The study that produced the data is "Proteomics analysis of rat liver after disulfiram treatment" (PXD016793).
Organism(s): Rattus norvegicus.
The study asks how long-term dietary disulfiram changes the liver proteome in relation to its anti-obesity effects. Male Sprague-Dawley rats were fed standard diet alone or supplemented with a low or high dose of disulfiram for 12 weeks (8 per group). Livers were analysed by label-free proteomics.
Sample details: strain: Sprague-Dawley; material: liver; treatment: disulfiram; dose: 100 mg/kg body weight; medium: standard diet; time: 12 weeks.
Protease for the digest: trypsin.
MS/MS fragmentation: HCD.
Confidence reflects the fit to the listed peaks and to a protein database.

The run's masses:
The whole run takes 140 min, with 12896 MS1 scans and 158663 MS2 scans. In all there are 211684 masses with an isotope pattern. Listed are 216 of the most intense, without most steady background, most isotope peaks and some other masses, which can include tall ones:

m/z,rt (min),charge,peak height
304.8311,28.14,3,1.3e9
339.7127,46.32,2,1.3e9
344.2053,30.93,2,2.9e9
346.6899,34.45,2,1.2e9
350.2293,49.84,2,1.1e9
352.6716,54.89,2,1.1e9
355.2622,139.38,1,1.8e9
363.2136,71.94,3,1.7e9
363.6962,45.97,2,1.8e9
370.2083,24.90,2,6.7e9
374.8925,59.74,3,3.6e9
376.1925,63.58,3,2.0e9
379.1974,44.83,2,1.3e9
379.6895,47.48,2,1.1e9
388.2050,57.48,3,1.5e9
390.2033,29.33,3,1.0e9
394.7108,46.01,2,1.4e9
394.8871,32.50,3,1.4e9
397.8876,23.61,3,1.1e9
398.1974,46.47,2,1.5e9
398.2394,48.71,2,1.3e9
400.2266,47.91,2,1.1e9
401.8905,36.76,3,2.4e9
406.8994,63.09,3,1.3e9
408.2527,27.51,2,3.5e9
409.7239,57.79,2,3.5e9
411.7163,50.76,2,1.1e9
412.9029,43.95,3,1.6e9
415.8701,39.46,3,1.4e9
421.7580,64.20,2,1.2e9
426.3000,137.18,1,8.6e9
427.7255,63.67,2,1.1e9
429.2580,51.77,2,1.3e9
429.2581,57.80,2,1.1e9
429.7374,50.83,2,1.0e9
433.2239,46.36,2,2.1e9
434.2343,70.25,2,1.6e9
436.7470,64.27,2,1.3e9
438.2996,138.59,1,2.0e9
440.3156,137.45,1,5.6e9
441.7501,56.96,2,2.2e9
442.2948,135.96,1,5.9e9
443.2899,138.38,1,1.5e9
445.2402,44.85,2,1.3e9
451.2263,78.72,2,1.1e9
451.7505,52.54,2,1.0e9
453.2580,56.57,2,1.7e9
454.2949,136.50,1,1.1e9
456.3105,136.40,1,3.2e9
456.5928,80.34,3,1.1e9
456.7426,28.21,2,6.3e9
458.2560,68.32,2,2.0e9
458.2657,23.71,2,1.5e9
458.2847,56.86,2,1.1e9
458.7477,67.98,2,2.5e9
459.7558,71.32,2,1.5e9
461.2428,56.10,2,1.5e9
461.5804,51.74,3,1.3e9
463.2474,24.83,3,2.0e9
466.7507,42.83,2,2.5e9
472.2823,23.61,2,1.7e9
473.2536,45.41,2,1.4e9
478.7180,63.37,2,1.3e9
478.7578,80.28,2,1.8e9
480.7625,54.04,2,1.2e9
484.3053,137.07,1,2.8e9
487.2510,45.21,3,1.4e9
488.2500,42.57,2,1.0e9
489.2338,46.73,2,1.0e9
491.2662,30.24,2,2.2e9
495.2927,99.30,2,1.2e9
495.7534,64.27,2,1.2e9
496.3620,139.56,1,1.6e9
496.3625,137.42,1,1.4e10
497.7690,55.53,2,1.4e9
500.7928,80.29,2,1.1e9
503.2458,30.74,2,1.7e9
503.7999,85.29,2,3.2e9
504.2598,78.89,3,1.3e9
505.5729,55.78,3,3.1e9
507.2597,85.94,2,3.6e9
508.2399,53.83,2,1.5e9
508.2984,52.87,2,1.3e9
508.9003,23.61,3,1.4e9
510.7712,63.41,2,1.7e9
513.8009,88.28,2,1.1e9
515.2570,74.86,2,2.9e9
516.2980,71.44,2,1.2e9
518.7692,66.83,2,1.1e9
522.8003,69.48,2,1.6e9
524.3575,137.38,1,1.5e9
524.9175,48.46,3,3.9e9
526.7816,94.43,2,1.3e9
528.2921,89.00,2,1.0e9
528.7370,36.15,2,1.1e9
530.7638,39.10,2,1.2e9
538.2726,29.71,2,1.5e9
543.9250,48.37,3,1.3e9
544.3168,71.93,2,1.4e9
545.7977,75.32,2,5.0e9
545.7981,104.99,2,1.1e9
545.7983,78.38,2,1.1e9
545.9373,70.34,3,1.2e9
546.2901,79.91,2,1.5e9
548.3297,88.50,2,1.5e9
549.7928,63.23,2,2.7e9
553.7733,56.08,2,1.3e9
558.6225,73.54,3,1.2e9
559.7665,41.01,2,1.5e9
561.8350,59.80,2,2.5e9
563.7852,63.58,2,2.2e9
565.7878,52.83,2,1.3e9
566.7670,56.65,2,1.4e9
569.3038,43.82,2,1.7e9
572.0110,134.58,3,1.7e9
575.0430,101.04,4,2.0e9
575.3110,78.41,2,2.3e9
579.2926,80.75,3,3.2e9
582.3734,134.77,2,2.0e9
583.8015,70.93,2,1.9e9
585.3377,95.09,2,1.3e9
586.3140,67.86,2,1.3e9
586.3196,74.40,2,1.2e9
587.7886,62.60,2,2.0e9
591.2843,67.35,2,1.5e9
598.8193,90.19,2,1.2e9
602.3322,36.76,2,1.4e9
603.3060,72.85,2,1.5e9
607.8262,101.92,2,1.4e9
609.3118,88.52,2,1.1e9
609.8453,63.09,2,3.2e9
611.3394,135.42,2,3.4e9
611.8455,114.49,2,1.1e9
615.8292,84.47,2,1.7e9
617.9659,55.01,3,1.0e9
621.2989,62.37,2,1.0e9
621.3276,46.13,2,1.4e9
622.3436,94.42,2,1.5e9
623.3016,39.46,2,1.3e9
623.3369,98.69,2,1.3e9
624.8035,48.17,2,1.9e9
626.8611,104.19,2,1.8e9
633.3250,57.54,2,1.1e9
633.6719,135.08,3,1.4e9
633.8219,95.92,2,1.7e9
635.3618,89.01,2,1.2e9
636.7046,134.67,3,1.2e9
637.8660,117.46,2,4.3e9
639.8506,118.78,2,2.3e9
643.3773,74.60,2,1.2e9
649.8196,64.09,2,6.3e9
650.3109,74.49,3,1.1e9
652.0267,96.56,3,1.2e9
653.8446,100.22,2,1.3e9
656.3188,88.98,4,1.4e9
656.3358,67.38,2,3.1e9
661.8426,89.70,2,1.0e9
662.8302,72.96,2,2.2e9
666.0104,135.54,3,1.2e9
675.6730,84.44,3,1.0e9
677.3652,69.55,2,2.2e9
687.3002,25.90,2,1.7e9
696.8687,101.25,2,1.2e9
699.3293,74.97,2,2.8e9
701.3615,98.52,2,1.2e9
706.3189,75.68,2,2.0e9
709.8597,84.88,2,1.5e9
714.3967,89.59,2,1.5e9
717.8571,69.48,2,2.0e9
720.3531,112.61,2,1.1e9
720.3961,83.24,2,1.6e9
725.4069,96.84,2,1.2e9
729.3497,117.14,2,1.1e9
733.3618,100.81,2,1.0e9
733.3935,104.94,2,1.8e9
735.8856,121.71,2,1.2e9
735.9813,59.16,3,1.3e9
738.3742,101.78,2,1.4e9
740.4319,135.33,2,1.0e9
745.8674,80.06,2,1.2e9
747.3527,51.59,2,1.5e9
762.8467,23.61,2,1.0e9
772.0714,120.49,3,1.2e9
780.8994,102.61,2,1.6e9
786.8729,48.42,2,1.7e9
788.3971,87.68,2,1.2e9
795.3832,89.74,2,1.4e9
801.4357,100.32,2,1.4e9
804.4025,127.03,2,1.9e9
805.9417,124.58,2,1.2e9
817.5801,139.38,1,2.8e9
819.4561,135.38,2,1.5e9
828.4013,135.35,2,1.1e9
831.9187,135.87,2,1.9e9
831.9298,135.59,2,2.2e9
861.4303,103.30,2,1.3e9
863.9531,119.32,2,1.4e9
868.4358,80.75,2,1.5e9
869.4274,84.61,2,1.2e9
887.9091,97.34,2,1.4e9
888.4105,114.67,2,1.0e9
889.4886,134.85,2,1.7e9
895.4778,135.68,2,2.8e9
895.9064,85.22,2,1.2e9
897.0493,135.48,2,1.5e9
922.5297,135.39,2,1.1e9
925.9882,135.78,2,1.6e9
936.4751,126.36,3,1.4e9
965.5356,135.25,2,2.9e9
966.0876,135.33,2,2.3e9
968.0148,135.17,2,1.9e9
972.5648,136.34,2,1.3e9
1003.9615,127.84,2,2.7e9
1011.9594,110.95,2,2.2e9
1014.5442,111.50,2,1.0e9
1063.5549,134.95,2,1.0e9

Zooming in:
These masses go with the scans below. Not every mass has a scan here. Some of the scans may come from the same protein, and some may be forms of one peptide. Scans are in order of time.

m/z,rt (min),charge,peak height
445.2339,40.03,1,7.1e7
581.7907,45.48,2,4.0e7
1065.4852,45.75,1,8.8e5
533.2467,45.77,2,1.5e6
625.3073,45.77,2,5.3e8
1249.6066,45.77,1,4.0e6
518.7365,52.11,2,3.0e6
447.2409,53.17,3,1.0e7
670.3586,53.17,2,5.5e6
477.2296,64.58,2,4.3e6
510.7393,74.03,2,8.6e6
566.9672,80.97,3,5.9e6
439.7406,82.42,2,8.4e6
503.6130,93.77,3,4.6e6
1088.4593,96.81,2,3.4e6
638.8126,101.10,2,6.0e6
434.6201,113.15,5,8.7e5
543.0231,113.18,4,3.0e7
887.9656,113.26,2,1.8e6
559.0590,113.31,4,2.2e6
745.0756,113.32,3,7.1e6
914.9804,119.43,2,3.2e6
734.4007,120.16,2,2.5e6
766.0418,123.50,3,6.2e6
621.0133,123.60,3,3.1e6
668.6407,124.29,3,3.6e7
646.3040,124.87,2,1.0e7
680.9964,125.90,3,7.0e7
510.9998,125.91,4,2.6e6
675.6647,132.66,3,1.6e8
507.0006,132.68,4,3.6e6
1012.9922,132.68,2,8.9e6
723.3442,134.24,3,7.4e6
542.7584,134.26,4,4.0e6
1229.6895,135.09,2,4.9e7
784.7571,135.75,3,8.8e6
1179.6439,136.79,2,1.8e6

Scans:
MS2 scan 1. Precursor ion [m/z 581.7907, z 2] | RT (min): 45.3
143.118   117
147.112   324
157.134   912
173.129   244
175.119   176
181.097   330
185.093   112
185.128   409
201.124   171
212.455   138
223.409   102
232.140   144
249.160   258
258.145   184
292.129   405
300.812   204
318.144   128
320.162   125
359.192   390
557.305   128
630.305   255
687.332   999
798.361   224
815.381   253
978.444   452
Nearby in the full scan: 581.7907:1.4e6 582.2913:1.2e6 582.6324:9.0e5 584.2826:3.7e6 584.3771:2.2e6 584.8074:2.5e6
Annotation: 147.112: y1, 157.134: a2, 185.093: int PS, 185.128: b2, 292.129: int YQ, 359.192: y3, 630.305: y6, 687.332: y7, 798.361: y8-NH3, 815.381: y8, 978.444: y9
Likeliest peptide: AIYQGPSSPDK, probability 99%

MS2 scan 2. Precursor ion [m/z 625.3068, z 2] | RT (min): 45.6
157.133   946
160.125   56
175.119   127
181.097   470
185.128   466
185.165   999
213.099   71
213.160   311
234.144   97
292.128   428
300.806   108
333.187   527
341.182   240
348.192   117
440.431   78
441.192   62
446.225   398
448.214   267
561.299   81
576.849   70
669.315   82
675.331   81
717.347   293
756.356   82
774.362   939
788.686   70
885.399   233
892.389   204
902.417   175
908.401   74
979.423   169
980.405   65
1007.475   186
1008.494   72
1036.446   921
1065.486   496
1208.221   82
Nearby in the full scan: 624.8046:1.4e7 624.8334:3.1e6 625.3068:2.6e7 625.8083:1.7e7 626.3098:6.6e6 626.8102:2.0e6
Relative to scan 1, the neutral mass is about 87.03 Da heavier. Recurring here: that scan's b2. Moved by the same mass: scan 1's y1 to 234.144 (y2 here), y3 to 446.225 (y4 here), y7 to 774.362 (y8 here), y8 to 902.417 (y9 here), y9 to 1065.486 (y10 here).
Annotation: 157.133: a2, 185.128: b2, 234.144: y2, 292.128: int YQ, 341.182: int PDK, 348.192: b3, 446.225: y4, 717.347: b7, 756.356: y8-H2O, 774.362: y8, 885.399: y9-NH3, 902.417: y9, 1065.486: y10
Likeliest peptide: AIYQGPSSPDKS, probability 99%

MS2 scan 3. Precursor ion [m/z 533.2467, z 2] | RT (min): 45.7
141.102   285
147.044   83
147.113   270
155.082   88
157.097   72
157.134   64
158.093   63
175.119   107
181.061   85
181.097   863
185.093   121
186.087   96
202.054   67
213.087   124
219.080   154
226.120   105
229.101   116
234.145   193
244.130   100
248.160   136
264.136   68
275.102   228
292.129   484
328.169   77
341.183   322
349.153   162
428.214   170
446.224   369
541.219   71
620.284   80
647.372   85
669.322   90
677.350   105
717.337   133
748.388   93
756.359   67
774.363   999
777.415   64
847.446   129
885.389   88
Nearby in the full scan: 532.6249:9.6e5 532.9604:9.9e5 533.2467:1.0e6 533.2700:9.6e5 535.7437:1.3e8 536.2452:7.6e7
Compared with scan 2, the neutral mass is about 184.12 Da lighter. The two peak together, so the shorter may have broken off the longer in the ion source. The peaks in common include that scan's y2, y4 and y8.
Annotation: 155.082: int GP, 157.097: int PS-CO, 158.093: int QG-CO, 185.093: int PS, 186.087: int QG, 213.087: int PD, 234.145: y2, 244.130: int DK, 264.136: a2, 275.102: b2-NH3, 292.129: b2, 341.183: int PDK, 349.153: b3, 428.214: y4-H2O, 446.224: y4, 620.284: y6, 717.337: y7, 756.359: y8-H2O, 774.363: y8, 885.389: y9-NH3
Likeliest peptide: YQGPSSPDKS, probability 99%

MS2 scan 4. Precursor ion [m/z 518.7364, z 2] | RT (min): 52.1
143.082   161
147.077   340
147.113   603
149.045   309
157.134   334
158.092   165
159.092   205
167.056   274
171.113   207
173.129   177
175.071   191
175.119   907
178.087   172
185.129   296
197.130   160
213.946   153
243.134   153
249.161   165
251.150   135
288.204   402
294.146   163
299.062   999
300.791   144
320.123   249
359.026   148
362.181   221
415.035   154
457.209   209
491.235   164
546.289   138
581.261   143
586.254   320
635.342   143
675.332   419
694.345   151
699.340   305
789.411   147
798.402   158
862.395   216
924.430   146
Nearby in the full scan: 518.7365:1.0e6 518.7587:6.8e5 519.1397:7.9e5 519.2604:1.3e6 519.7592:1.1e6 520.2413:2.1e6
Annotation: 147.077: a2, 147.113: y1, 175.071: b2, 294.146: y2, 320.123: b3-H2O, 457.209: y3, 586.254: y4, 635.342: y5-CH4SO, 699.340: y5, 798.402: y6-CH4SO, 862.395: y6
Likeliest peptide: SSYLEYM(+15.99)K, probability 99%

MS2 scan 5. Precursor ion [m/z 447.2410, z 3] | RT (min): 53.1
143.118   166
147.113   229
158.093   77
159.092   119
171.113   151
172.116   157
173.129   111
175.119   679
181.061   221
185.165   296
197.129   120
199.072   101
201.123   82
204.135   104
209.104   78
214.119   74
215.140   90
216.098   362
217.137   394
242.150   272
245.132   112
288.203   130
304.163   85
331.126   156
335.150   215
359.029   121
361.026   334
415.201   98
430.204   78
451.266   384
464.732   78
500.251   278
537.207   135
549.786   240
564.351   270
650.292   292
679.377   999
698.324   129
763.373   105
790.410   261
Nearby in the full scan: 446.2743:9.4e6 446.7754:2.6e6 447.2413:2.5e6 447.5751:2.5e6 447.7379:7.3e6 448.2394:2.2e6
Annotation: 158.093: y1-NH3, 175.119: y1, 242.150: b3, 415.201: y7^2, 464.732: y8^2, 500.251: y9^2, 549.786: y10^2, 698.324: y6-NH3
Likeliest peptide: GALVAVNPGDRDR, probability 90%

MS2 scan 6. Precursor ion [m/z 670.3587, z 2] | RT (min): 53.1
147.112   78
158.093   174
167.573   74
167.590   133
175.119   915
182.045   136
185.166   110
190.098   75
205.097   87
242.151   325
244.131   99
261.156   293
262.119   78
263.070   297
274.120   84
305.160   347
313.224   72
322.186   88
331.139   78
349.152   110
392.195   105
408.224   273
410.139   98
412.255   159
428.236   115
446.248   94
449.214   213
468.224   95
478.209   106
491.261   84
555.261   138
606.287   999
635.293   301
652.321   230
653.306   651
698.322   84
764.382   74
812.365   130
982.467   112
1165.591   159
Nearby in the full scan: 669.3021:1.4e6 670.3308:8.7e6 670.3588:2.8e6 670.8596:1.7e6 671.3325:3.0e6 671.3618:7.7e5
Annotation: 158.093: y1-NH3, 175.119: y1, 242.151: b3, 412.255: b5, 428.236: y3-H2O, 446.248: y3, 698.322: y6-NH3, 812.365: y7-NH3, 982.467: y9-NH3, 1165.591: b12
Likeliest peptide: GALVAVNPGDRDR, probability 90%

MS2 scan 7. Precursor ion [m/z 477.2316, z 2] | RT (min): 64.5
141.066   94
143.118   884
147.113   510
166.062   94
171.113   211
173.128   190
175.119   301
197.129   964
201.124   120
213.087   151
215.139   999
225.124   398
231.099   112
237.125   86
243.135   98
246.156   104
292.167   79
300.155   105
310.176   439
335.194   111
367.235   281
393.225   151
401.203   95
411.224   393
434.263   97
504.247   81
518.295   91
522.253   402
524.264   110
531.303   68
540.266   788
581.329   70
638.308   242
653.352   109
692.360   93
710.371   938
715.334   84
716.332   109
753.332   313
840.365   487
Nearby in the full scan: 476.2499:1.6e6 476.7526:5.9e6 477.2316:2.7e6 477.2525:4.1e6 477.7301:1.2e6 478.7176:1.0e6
Annotation: 173.128: a2, 175.119: y1, 201.124: b2, 246.156: y2, 393.225: y3, 524.264: y4, 638.308: y5, 753.332: y6, 840.365: y7
Likeliest peptide: LSDNMFAR, probability 99%

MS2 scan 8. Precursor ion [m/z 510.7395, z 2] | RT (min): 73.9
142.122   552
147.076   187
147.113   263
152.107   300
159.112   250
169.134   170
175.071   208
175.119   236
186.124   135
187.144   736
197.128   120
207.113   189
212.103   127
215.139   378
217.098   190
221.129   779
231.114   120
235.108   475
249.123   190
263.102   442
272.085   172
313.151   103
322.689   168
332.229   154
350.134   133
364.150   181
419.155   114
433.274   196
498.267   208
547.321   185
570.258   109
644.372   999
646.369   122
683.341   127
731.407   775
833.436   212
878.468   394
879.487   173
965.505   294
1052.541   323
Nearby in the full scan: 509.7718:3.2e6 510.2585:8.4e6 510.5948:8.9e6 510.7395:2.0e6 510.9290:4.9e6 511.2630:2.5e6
Compared with scan 4, this peptide measures about 15.99 Da lighter. Recurring here: that scan's b2 and y1. Moved by the same mass: scan 4's y4 to 570.258, y5 to 683.341.
Annotation: 147.076: a2, 147.113: y1, 175.071: b2, 570.258: y4, 683.341: y5
Likeliest peptide: SSYLEYMK, probability 70%; else other, probability 30%

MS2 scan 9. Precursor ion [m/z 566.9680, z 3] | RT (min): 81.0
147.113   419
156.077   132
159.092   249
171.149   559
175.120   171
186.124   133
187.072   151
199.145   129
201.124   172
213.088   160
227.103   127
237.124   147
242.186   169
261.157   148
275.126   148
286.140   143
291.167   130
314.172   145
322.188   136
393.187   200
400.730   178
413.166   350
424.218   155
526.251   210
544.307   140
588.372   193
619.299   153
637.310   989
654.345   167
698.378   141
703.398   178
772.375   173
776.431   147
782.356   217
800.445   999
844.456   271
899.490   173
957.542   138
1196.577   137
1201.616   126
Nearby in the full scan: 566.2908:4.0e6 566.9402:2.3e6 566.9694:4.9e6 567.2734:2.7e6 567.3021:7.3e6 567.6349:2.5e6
Annotation: 147.113: y1, 314.172: int AEL, 393.187: b4, 400.730: y7^2, 413.166: int PDAE, 526.251: int PDAEL, 588.372: y5, 619.299: b6-H2O, 637.310: b6, 654.345: int PDAELK, 703.398: y6, 782.356: b7-H2O, 800.445: y7
Likeliest peptide: HTGPPFYVPDAELKK, probability 90%

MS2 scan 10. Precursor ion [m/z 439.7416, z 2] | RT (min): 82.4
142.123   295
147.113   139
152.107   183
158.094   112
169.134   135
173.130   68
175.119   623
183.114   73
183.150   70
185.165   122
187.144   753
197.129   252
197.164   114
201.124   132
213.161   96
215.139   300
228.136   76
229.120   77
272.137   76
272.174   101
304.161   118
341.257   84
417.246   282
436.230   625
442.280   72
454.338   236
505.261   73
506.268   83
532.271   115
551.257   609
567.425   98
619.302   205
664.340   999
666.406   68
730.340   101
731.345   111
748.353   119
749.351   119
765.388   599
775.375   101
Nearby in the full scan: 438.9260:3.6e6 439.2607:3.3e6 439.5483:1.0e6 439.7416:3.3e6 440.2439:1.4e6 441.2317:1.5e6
Annotation: 158.094: y1-NH3, 175.119: y1, 187.144: a2, 197.129: b2-H2O, 201.124: int LD-CO, 215.139: b2, 229.120: int LD, 272.137: y2-NH3, 436.230: y3, 551.257: y4, 664.340: y5, 765.388: y6
Likeliest peptide: LTLDFNR, probability 99%

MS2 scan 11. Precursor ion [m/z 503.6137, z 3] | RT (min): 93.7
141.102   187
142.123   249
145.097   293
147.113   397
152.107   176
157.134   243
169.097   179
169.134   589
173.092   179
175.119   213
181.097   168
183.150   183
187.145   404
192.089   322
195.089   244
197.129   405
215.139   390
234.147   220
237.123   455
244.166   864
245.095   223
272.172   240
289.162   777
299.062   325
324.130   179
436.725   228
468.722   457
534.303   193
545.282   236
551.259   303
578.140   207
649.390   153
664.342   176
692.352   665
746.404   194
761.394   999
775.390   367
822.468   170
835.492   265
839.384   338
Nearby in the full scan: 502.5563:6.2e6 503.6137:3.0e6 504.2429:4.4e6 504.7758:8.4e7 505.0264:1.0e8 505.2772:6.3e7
Annotation: 175.119: y1, 187.145: a2, 197.129: b2-H2O, 215.139: b2, 289.162: y2, 534.303: int PVLSH, 551.259: y4, 664.342: y5, 761.394: y6
Likeliest peptide: LTPVLSHPIFDNR, probability 99%

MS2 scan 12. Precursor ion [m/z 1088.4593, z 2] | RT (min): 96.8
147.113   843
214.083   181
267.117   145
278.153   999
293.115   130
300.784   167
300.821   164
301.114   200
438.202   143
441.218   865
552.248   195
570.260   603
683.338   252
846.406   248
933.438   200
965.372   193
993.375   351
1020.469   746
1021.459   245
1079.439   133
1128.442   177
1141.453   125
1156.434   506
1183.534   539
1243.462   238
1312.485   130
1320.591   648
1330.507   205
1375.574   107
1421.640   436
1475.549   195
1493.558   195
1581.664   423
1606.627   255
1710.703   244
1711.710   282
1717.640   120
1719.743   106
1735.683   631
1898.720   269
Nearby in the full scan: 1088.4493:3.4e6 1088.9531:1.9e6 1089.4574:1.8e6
Annotation: 147.113: y1, 214.083: b3-H2O, 278.153: y2, 293.115: int EY, 301.114: b4-H2O, 441.218: y3, 552.248: y4-H2O, 570.260: y4, 683.338: y5, 846.406: y6, 933.438: y7, 965.372: a9, 993.375: b9, 1020.469: y8, 1079.439: precursor-H2O^2, 1128.442: a10, 1156.434: b10, 1183.534: y9, 1243.462: b11, 1312.485: b12-H2O, 1320.591: y10, 1330.507: b12, 1421.640: y11, 1475.549: b13-H2O, 1493.558: b13, 1581.664: y12, 1606.627: b14, 1710.703: y13, 1711.710: y13 13C, 1735.683: b15, 1898.720: b16
Likeliest peptide: GSSSFEC(+57.02)THYSSYLEYMK, probability 99%

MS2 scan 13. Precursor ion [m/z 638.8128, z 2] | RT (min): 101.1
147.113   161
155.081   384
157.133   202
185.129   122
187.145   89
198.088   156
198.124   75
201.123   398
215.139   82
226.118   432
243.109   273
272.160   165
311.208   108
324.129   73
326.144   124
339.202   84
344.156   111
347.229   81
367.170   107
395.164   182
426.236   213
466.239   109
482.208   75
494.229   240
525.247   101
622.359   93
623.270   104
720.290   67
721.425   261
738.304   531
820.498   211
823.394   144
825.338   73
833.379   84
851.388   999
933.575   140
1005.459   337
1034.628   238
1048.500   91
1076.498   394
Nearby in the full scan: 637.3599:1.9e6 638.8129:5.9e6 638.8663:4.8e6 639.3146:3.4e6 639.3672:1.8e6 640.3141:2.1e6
Annotation: nothing assigned
Likeliest peptide: no reliable match

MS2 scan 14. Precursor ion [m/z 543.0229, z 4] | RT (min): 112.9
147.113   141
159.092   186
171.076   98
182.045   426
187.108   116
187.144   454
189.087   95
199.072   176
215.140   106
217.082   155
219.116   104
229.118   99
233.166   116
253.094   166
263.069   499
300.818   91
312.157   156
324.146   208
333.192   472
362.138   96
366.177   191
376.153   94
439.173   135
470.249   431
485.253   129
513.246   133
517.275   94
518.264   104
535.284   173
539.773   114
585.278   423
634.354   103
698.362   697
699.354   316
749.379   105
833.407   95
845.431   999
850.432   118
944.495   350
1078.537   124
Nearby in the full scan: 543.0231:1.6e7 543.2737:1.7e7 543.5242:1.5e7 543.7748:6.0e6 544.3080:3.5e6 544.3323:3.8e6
Annotation: 147.113: y1, 159.092: imm(W), 187.144: int TL-CO, 189.087: int DT-CO, 199.072: int DT-H2O, 215.140: int TL, 217.082: int DT, 229.118: int LD, 253.094: int DH, 263.069: int DM(+15.99), 324.146: int HW, 333.192: y2, 362.138: int DM(+15.99)V, 366.177: int LDH, 376.153: int LDM(+15.99), 439.173: int DHW, 470.249: y3, 513.246: int FLDH, 517.275: b4-H2O, 518.264: b4-NH3, 535.284: b4, 539.773: b9^2, 585.278: y4, 634.354: b5, 698.362: y5, 749.379: b6, 833.407: b7-NH3, 845.431: y6, 850.432: b7, 944.495: y7, 1078.537: b9
Likeliest peptide: KKYDVDTLDM(+15.99)VFLDHWK, probability 99%

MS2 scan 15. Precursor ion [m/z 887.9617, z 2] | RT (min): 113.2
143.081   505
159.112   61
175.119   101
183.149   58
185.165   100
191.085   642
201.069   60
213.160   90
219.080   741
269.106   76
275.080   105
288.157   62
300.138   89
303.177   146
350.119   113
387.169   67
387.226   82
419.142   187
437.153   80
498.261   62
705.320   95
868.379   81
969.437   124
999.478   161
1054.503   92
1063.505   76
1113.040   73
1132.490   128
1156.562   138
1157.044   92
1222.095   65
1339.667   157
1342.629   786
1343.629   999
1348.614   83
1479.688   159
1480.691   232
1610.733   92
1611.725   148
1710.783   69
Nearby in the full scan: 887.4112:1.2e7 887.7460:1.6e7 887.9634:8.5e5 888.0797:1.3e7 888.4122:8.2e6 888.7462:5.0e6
Annotation: 175.119: y1, 185.165: a2, 213.160: b2, 1348.614: y10
Likeliest peptide: VLTLDDWQDKWVTR, probability 60%; else M(+15.99)AGAILAFHVGRSGSQR selected as M+1, probability 5%; else other, probability 35%
The evidence is split between these peptides.

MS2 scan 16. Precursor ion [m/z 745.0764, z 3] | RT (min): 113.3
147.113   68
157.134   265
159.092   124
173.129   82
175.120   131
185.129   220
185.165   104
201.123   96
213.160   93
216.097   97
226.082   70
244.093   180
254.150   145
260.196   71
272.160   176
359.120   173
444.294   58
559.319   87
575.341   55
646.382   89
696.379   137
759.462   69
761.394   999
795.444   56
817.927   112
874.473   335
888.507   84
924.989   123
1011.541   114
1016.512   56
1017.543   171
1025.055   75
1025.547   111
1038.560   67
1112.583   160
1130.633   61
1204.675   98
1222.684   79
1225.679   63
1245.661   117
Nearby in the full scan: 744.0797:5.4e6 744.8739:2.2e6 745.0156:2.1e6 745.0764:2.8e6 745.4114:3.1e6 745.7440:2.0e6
Annotation: 157.134: a2, 173.129: int SL-CO, 175.120: y1, 185.129: b2, 201.123: int SL, 216.097: int EN-CO, 226.082: int EN-H2O, 244.093: int EN, 254.150: b3-H2O, 272.160: b3, 761.394: y6, 817.927: y14^2, 874.473: y7, 924.989: y16^2, 1011.541: y8, 1025.055: y18^2, 1025.547: y18^2 13C, 1112.583: y9, 1204.675: b12-H2O, 1222.684: b12, 1225.679: y10
Likeliest peptide: LASLTLSHNAITHLPENVFR, probability 99%
Apparently also in the isolation window: AISYC(+57.02)HETMTGWVHDVLGR (3+, m/z 744.68): 444.294: y4, 559.319: y5, 696.379: y6, 795.444: y7

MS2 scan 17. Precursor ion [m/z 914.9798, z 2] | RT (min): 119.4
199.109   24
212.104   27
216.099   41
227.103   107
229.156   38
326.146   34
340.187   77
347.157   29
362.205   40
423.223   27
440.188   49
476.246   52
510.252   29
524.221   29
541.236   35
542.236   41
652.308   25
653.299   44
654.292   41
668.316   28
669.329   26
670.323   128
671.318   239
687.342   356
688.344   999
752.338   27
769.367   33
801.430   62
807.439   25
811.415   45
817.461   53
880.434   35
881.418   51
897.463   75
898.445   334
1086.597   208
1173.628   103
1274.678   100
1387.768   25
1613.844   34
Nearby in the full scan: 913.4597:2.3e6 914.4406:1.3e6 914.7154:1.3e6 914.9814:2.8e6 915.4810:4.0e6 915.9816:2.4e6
Annotation: 216.099: b2, 807.439: y15^2, 817.461: y7, 1086.597: y10, 1173.628: y11, 1274.678: y12, 1387.768: y13, 1613.844: y15
Likeliest peptide: SQPELTSPATPMTSLLR, probability 90%

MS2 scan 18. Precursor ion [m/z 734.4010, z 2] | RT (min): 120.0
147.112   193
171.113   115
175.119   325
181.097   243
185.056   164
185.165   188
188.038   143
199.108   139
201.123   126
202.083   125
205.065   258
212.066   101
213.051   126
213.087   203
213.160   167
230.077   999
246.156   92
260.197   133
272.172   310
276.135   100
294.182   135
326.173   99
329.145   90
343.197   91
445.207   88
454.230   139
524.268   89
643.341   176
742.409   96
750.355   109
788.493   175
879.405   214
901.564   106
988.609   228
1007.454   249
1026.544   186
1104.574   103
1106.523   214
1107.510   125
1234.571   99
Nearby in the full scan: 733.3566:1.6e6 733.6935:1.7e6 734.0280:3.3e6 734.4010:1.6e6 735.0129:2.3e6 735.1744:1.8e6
Annotation: 147.112: y1, 205.065: b2, 260.197: y2, 788.493: y7, 901.564: y8, 988.609: y9
Likeliest peptide: GM(+15.99)FQSLSSLQILK, probability 99%

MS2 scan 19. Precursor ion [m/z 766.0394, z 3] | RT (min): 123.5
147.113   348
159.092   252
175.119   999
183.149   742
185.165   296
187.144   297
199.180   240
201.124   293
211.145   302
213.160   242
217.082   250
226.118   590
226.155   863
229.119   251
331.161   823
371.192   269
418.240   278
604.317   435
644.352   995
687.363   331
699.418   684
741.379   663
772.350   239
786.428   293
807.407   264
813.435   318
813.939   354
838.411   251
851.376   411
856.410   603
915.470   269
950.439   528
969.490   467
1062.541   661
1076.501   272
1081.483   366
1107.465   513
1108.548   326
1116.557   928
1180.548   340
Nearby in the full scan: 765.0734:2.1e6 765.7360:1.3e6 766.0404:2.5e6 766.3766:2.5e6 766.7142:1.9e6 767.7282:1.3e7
Annotation: 159.092: imm(W), 175.119: y1, 371.192: y5^2, 418.240: y3, 604.317: y4, 741.379: y5, 838.411: y13^2, 856.410: y6, 950.439: b8, 969.490: y7, 1081.483: b9, 1116.557: y8, 1180.548: b10
Likeliest peptide: KYDVDTLDMVFLDHWKDR, probability 99%

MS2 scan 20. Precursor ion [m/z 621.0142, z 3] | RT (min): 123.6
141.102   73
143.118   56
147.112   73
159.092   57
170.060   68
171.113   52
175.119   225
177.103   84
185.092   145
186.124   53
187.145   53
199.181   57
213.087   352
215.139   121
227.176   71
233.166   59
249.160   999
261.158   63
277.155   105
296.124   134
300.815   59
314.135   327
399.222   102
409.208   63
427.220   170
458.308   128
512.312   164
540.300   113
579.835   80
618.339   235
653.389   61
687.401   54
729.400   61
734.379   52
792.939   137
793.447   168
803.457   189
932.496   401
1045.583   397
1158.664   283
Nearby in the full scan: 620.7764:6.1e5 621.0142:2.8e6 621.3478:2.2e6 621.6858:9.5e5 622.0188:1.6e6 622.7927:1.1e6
Annotation: 143.118: int GL-CO, 171.113: int GL, 175.119: y1, 185.092: int PD-CO, 187.145: int TL-CO, 199.181: int LL-CO, 213.087: int PD, 215.139: int TL, 227.176: int LL, 249.160: a2, 277.155: b2, 296.124: int PDT-H2O, 314.135: int PDT, 427.220: int LPDT, 458.308: y4, 540.300: int PDTLL, 579.835: y9^2, 618.339: y5, 653.389: int PDTLLL, 792.939: y13^2, 793.447: y13^2 13C, 803.457: y6, 932.496: y7, 1045.583: y8, 1158.664: y9
Likeliest peptide: YLPDTLLLEK(+57.02)C(+57.02)GLLR, probability 90%

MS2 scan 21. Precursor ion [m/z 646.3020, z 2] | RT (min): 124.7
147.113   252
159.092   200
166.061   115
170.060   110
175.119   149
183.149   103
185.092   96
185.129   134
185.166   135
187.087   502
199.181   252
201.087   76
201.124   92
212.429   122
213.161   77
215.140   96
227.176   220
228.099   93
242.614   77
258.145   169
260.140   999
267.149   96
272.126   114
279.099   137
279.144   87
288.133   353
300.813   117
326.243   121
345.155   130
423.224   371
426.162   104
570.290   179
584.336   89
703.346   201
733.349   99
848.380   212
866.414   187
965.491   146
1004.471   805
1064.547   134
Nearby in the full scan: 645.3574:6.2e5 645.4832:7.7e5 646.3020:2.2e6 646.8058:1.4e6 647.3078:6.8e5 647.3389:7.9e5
Annotation: 147.113: y1, 159.092: imm(W), 258.145: y2-H2O, 260.140: a2, 272.126: int GVD, 279.099: int DY, 288.133: b2, 345.155: b3, 423.224: y3, 426.162: int DYF, 570.290: y4, 733.349: y5, 848.380: y6, 1004.471: y8
Likeliest peptide: TWGVDYFFEK, probability 99%

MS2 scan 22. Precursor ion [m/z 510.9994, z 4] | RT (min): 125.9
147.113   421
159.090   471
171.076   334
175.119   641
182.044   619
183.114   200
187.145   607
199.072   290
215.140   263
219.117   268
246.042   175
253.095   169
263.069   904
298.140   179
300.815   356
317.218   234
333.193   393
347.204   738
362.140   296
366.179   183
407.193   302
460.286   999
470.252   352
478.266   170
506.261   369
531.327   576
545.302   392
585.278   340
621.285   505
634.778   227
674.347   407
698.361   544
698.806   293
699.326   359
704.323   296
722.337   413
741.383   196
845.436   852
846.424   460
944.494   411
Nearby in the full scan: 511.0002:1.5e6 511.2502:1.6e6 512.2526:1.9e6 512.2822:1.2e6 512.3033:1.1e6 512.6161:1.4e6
Compared with scan 14, the neutral mass is about 128.09 Da lighter. Recurring here: scan 14's y1, y2, y3, y4, y5, y6 and y7. Shifted by that mass: that scan's b4 to 407.193 (b3 here), b5 to 506.261 (b4 here), b6 to 621.285 (b5 here), b7 to 722.337 (b6 here).
Annotation: 147.113: y1, 159.090: imm(W), 333.193: y2, 362.140: int DM(+15.99)V, 366.179: int LDH, 407.193: b3, 470.252: y3, 478.266: a4, 506.261: b4, 585.278: y4, 621.285: b5, 698.361: y5, 704.323: b6-H2O, 722.337: b6, 845.436: y6, 944.494: y7
Likeliest peptide: KYDVDTLDM(+15.99)VFLDHWK, probability 99%

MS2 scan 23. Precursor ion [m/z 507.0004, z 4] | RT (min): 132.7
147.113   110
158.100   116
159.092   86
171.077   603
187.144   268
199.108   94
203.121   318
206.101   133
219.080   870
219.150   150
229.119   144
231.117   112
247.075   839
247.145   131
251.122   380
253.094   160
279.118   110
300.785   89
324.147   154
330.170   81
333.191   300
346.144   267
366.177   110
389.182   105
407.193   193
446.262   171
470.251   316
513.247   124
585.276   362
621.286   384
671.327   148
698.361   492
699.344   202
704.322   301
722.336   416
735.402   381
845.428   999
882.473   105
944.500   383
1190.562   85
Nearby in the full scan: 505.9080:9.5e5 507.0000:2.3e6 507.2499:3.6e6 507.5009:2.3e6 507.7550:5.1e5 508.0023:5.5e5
Against scan 22, this peptide measures about 16.00 Da lighter. Shared peaks include that scan's b6, y1, y2, y3, y4, y5, y6 and y7.
Annotation: 147.113: y1, 159.092: imm(W), 203.121: int MV-CO, 219.080: int DM-CO, 219.150: int VF-CO, 229.119: int LD, 231.117: int MV, 247.075: int DM, 247.145: int VF, 253.094: int DH, 324.147: int HW, 333.191: y2, 346.144: int DMV, 366.177: int LDH, 389.182: b3-H2O, 407.193: b3, 470.251: y3, 513.247: int FLDH, 585.276: y4, 621.286: b5, 698.361: y5, 704.322: b6-H2O, 722.336: b6, 845.428: y6, 944.500: y7, 1190.562: y9
Likeliest peptide: KYDVDTLDMVFLDHWK, probability 99%

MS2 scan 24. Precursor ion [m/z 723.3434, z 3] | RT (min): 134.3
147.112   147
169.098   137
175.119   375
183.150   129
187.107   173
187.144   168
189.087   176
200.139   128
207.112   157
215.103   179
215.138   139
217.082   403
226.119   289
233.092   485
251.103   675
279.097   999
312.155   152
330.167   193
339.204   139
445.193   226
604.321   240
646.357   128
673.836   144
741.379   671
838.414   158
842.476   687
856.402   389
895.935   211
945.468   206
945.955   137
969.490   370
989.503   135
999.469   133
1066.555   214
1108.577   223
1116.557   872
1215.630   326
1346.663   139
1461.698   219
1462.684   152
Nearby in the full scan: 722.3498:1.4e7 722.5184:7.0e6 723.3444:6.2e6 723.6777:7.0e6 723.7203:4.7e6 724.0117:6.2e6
Relative to scan 19, this peptide measures about 128.09 Da lighter. The peaks in common include that scan's y1, y4, y5, y6, y7, y8 and y13^2.
Annotation: 175.119: y1, 187.107: int DV-CO, 187.144: int TL-CO, 189.087: int DT-CO, 215.103: int DV, 215.138: int TL, 217.082: int DT, 251.103: a2, 279.097: b2, 312.155: int DTL-H2O, 330.167: int DTL, 445.193: int DTLD, 604.321: y4, 673.836: y10^2, 741.379: y5, 838.414: y13^2, 856.402: y6, 895.935: y14^2, 945.468: y15^2, 969.490: y7, 1116.557: y8, 1215.630: y9, 1346.663: y10, 1461.698: y11
Likeliest peptide: YDVDTLDMVFLDHWKDR, probability 99%

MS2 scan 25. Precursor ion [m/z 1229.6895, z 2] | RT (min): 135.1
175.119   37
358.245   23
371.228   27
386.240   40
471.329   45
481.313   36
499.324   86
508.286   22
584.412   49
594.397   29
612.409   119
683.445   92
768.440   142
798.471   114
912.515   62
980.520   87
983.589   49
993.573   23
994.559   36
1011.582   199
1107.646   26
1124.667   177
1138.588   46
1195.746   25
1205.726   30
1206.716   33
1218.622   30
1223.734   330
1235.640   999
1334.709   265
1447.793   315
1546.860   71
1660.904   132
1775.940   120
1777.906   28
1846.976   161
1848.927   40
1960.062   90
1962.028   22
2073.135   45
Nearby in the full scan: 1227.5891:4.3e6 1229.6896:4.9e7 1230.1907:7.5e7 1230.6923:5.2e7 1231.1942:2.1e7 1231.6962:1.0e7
Annotation: 175.119: y1, 358.245: a4, 371.228: int GTVL, 386.240: b4, 471.329: a5, 481.313: b5-H2O, 499.324: b5, 508.286: y4, 584.412: a6, 594.397: b6-H2O, 612.409: b6, 683.445: b7, 768.440: y6, 798.471: b8, 912.515: b9, 980.520: y8, 983.589: a10, 993.573: b10-H2O, 994.559: b10-NH3, 1011.582: b10, 1107.646: b11-NH3, 1124.667: b11, 1138.588: y10, 1195.746: a12, 1205.726: b12-H2O, 1206.716: b12-NH3, 1218.622: y11-NH3, 1223.734: b12, 1235.640: y11, 1334.709: y12, 1447.793: y13, 1546.860: y14, 1660.904: y15, 1775.940: y16, 1846.976: y17, 1960.062: y18, 2073.135: y19
Likeliest peptide: KGTVLLADNVIVPGTPDFLAYVR, probability 99%

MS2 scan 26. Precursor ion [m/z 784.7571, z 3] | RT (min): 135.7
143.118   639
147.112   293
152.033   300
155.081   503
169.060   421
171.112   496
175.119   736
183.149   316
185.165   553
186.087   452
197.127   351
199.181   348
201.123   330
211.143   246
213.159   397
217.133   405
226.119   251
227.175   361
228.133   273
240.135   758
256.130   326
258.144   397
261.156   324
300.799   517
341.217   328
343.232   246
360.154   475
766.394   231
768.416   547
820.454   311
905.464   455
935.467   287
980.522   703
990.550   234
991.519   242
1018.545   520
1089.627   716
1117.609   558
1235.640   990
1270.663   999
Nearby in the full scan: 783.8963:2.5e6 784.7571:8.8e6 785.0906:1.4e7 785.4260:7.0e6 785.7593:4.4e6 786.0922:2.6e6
Annotation: 175.119: y1, 240.135: b3-H2O, 256.130: int PGT, 258.144: b3, 360.154: int PDF, 905.464: b9, 980.522: y8, 991.519: y18^2, 1018.545: b10, 1089.627: a11, 1117.609: b11, 1235.640: y11
Likeliest peptide: GTVLLADNVIVPGTPDFLAYVR with a sodium ion in place of a proton (+21.982 Da) (unlocalised), probability 40%; else other, probability 60%

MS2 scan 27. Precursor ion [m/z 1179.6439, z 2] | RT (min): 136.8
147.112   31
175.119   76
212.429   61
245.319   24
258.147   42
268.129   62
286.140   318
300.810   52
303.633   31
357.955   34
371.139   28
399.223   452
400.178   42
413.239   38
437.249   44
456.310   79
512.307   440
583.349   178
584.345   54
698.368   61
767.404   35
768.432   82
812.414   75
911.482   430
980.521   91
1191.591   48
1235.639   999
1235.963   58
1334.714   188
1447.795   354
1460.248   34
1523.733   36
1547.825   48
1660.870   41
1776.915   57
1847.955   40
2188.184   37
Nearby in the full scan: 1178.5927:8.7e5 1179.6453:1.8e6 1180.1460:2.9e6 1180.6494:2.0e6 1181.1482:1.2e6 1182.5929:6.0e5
Against scan 25, the neutral mass is about 100.09 Da lighter. The peaks in common include scan 25's y1, y6, y8, y11, y12 and y13. Moved by the same mass: that scan's b5 to 399.223 (b4 here), b6 to 512.307 (b5 here), b7 to 583.349 (b6 here), b8 to 698.368 (b7 here), b9 to 812.414 (b8 here).
Annotation: 175.119: y1, 258.147: a3, 268.129: b3-H2O, 286.140: b3, 399.223: b4, 413.239: int LLAD, 437.249: y3, 512.307: b5, 583.349: b6, 698.368: b7, 768.432: y6, 812.414: b8, 911.482: b9, 980.521: y8, 1235.639: y11, 1334.714: y12, 1447.795: y13
Likeliest peptide: (+27.99)-GTVLLADNVIVPGTPDFLAYVR, probability 90%

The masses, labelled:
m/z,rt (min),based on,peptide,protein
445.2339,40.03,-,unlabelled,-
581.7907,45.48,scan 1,AIYQGPSSPDK,Comt
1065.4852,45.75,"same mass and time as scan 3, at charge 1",YQGPSSPDKS,Comt
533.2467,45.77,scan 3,YQGPSSPDKS,Comt
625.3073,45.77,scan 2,AIYQGPSSPDKS,Comt
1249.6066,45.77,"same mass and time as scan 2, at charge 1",AIYQGPSSPDKS,Comt
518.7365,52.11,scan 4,SSYLEYM(+15.99)K,Comt
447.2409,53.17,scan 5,GALVAVNPGDRDR,Tpmt
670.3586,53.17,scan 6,GALVAVNPGDRDR,Tpmt
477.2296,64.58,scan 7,LSDNMFAR,Cpn2
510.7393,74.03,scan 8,SSYLEYMK (uncertain),"Comt, if the peptide is right"
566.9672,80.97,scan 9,HTGPPFYVPDAELKK,Tpmt
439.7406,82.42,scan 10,LTLDFNR,Cpn2
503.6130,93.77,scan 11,LTPVLSHPIFDNR,Rela
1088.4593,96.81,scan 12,GSSSFEC(+57.02)THYSSYLEYMK,Comt
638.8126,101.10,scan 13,unlabelled,-
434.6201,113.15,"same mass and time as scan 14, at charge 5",KKYDVDTLDM(+15.99)VFLDHWK,Comt
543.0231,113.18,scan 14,KKYDVDTLDM(+15.99)VFLDHWK,Comt
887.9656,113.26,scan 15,VLTLDDWQDKWVTR (uncertain),"Tpmt, if the peptide is right"
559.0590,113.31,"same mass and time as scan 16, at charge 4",LASLTLSHNAITHLPENVFR,Cpn2
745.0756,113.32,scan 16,LASLTLSHNAITHLPENVFR,Cpn2
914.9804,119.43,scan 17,SQPELTSPATPMTSLLR,Slc6a13
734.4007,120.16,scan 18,GM(+15.99)FQSLSSLQILK,Cpn2
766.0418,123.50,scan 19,KYDVDTLDMVFLDHWKDR,Comt
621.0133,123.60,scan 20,YLPDTLLLEK(+57.02)C(+57.02)GLLR,Comt
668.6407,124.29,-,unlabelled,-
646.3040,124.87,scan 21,TWGVDYFFEK,Tpmt
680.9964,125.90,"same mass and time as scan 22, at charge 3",KYDVDTLDM(+15.99)VFLDHWK,Comt
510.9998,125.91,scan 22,KYDVDTLDM(+15.99)VFLDHWK,Comt
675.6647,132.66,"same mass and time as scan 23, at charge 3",KYDVDTLDMVFLDHWK,Comt
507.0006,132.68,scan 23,KYDVDTLDMVFLDHWK,Comt
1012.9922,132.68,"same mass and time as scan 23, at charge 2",KYDVDTLDMVFLDHWK,Comt
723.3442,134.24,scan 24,YDVDTLDMVFLDHWKDR,Comt
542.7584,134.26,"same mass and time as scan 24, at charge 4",YDVDTLDMVFLDHWKDR,Comt
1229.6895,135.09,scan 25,KGTVLLADNVIVPGTPDFLAYVR,Comt
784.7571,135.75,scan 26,"GTVLLADNVIVPGTPDFLAYVR plus a sodium ion in place of a proton (+21.982 Da), site not determined (only a guess)","Comt, if the peptide is right"
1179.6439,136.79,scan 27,(+27.99)-GTVLLADNVIVPGTPDFLAYVR,Comt

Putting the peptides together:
- Scans 1, 2, 3, 4, 12, 14, 19, 20, 22, 23, 24, 25 and 27: 12 peptides of Catechol O-methyltransferase (Comt, P22734). These scans cover residues 171-245 and 253-264 of its 264 residues. Scans 8 and 26 may belong here too.
- Scans 5, 6, 9 and 21: 3 peptides of Thiopurine S-methyltransferase (Tpmt, Q9Z0T0). These scans cover residues 148-160, 187-201 and 224-233 of its 240 residues. Scan 15 may belong here too.
- Scans 7, 10, 16 and 18: 4 peptides of Carboxypeptidase N subunit 2 (Cpn2, A6JRV3). These scans cover residues 149-155, 210-230 and 338-357 of its 565 residues.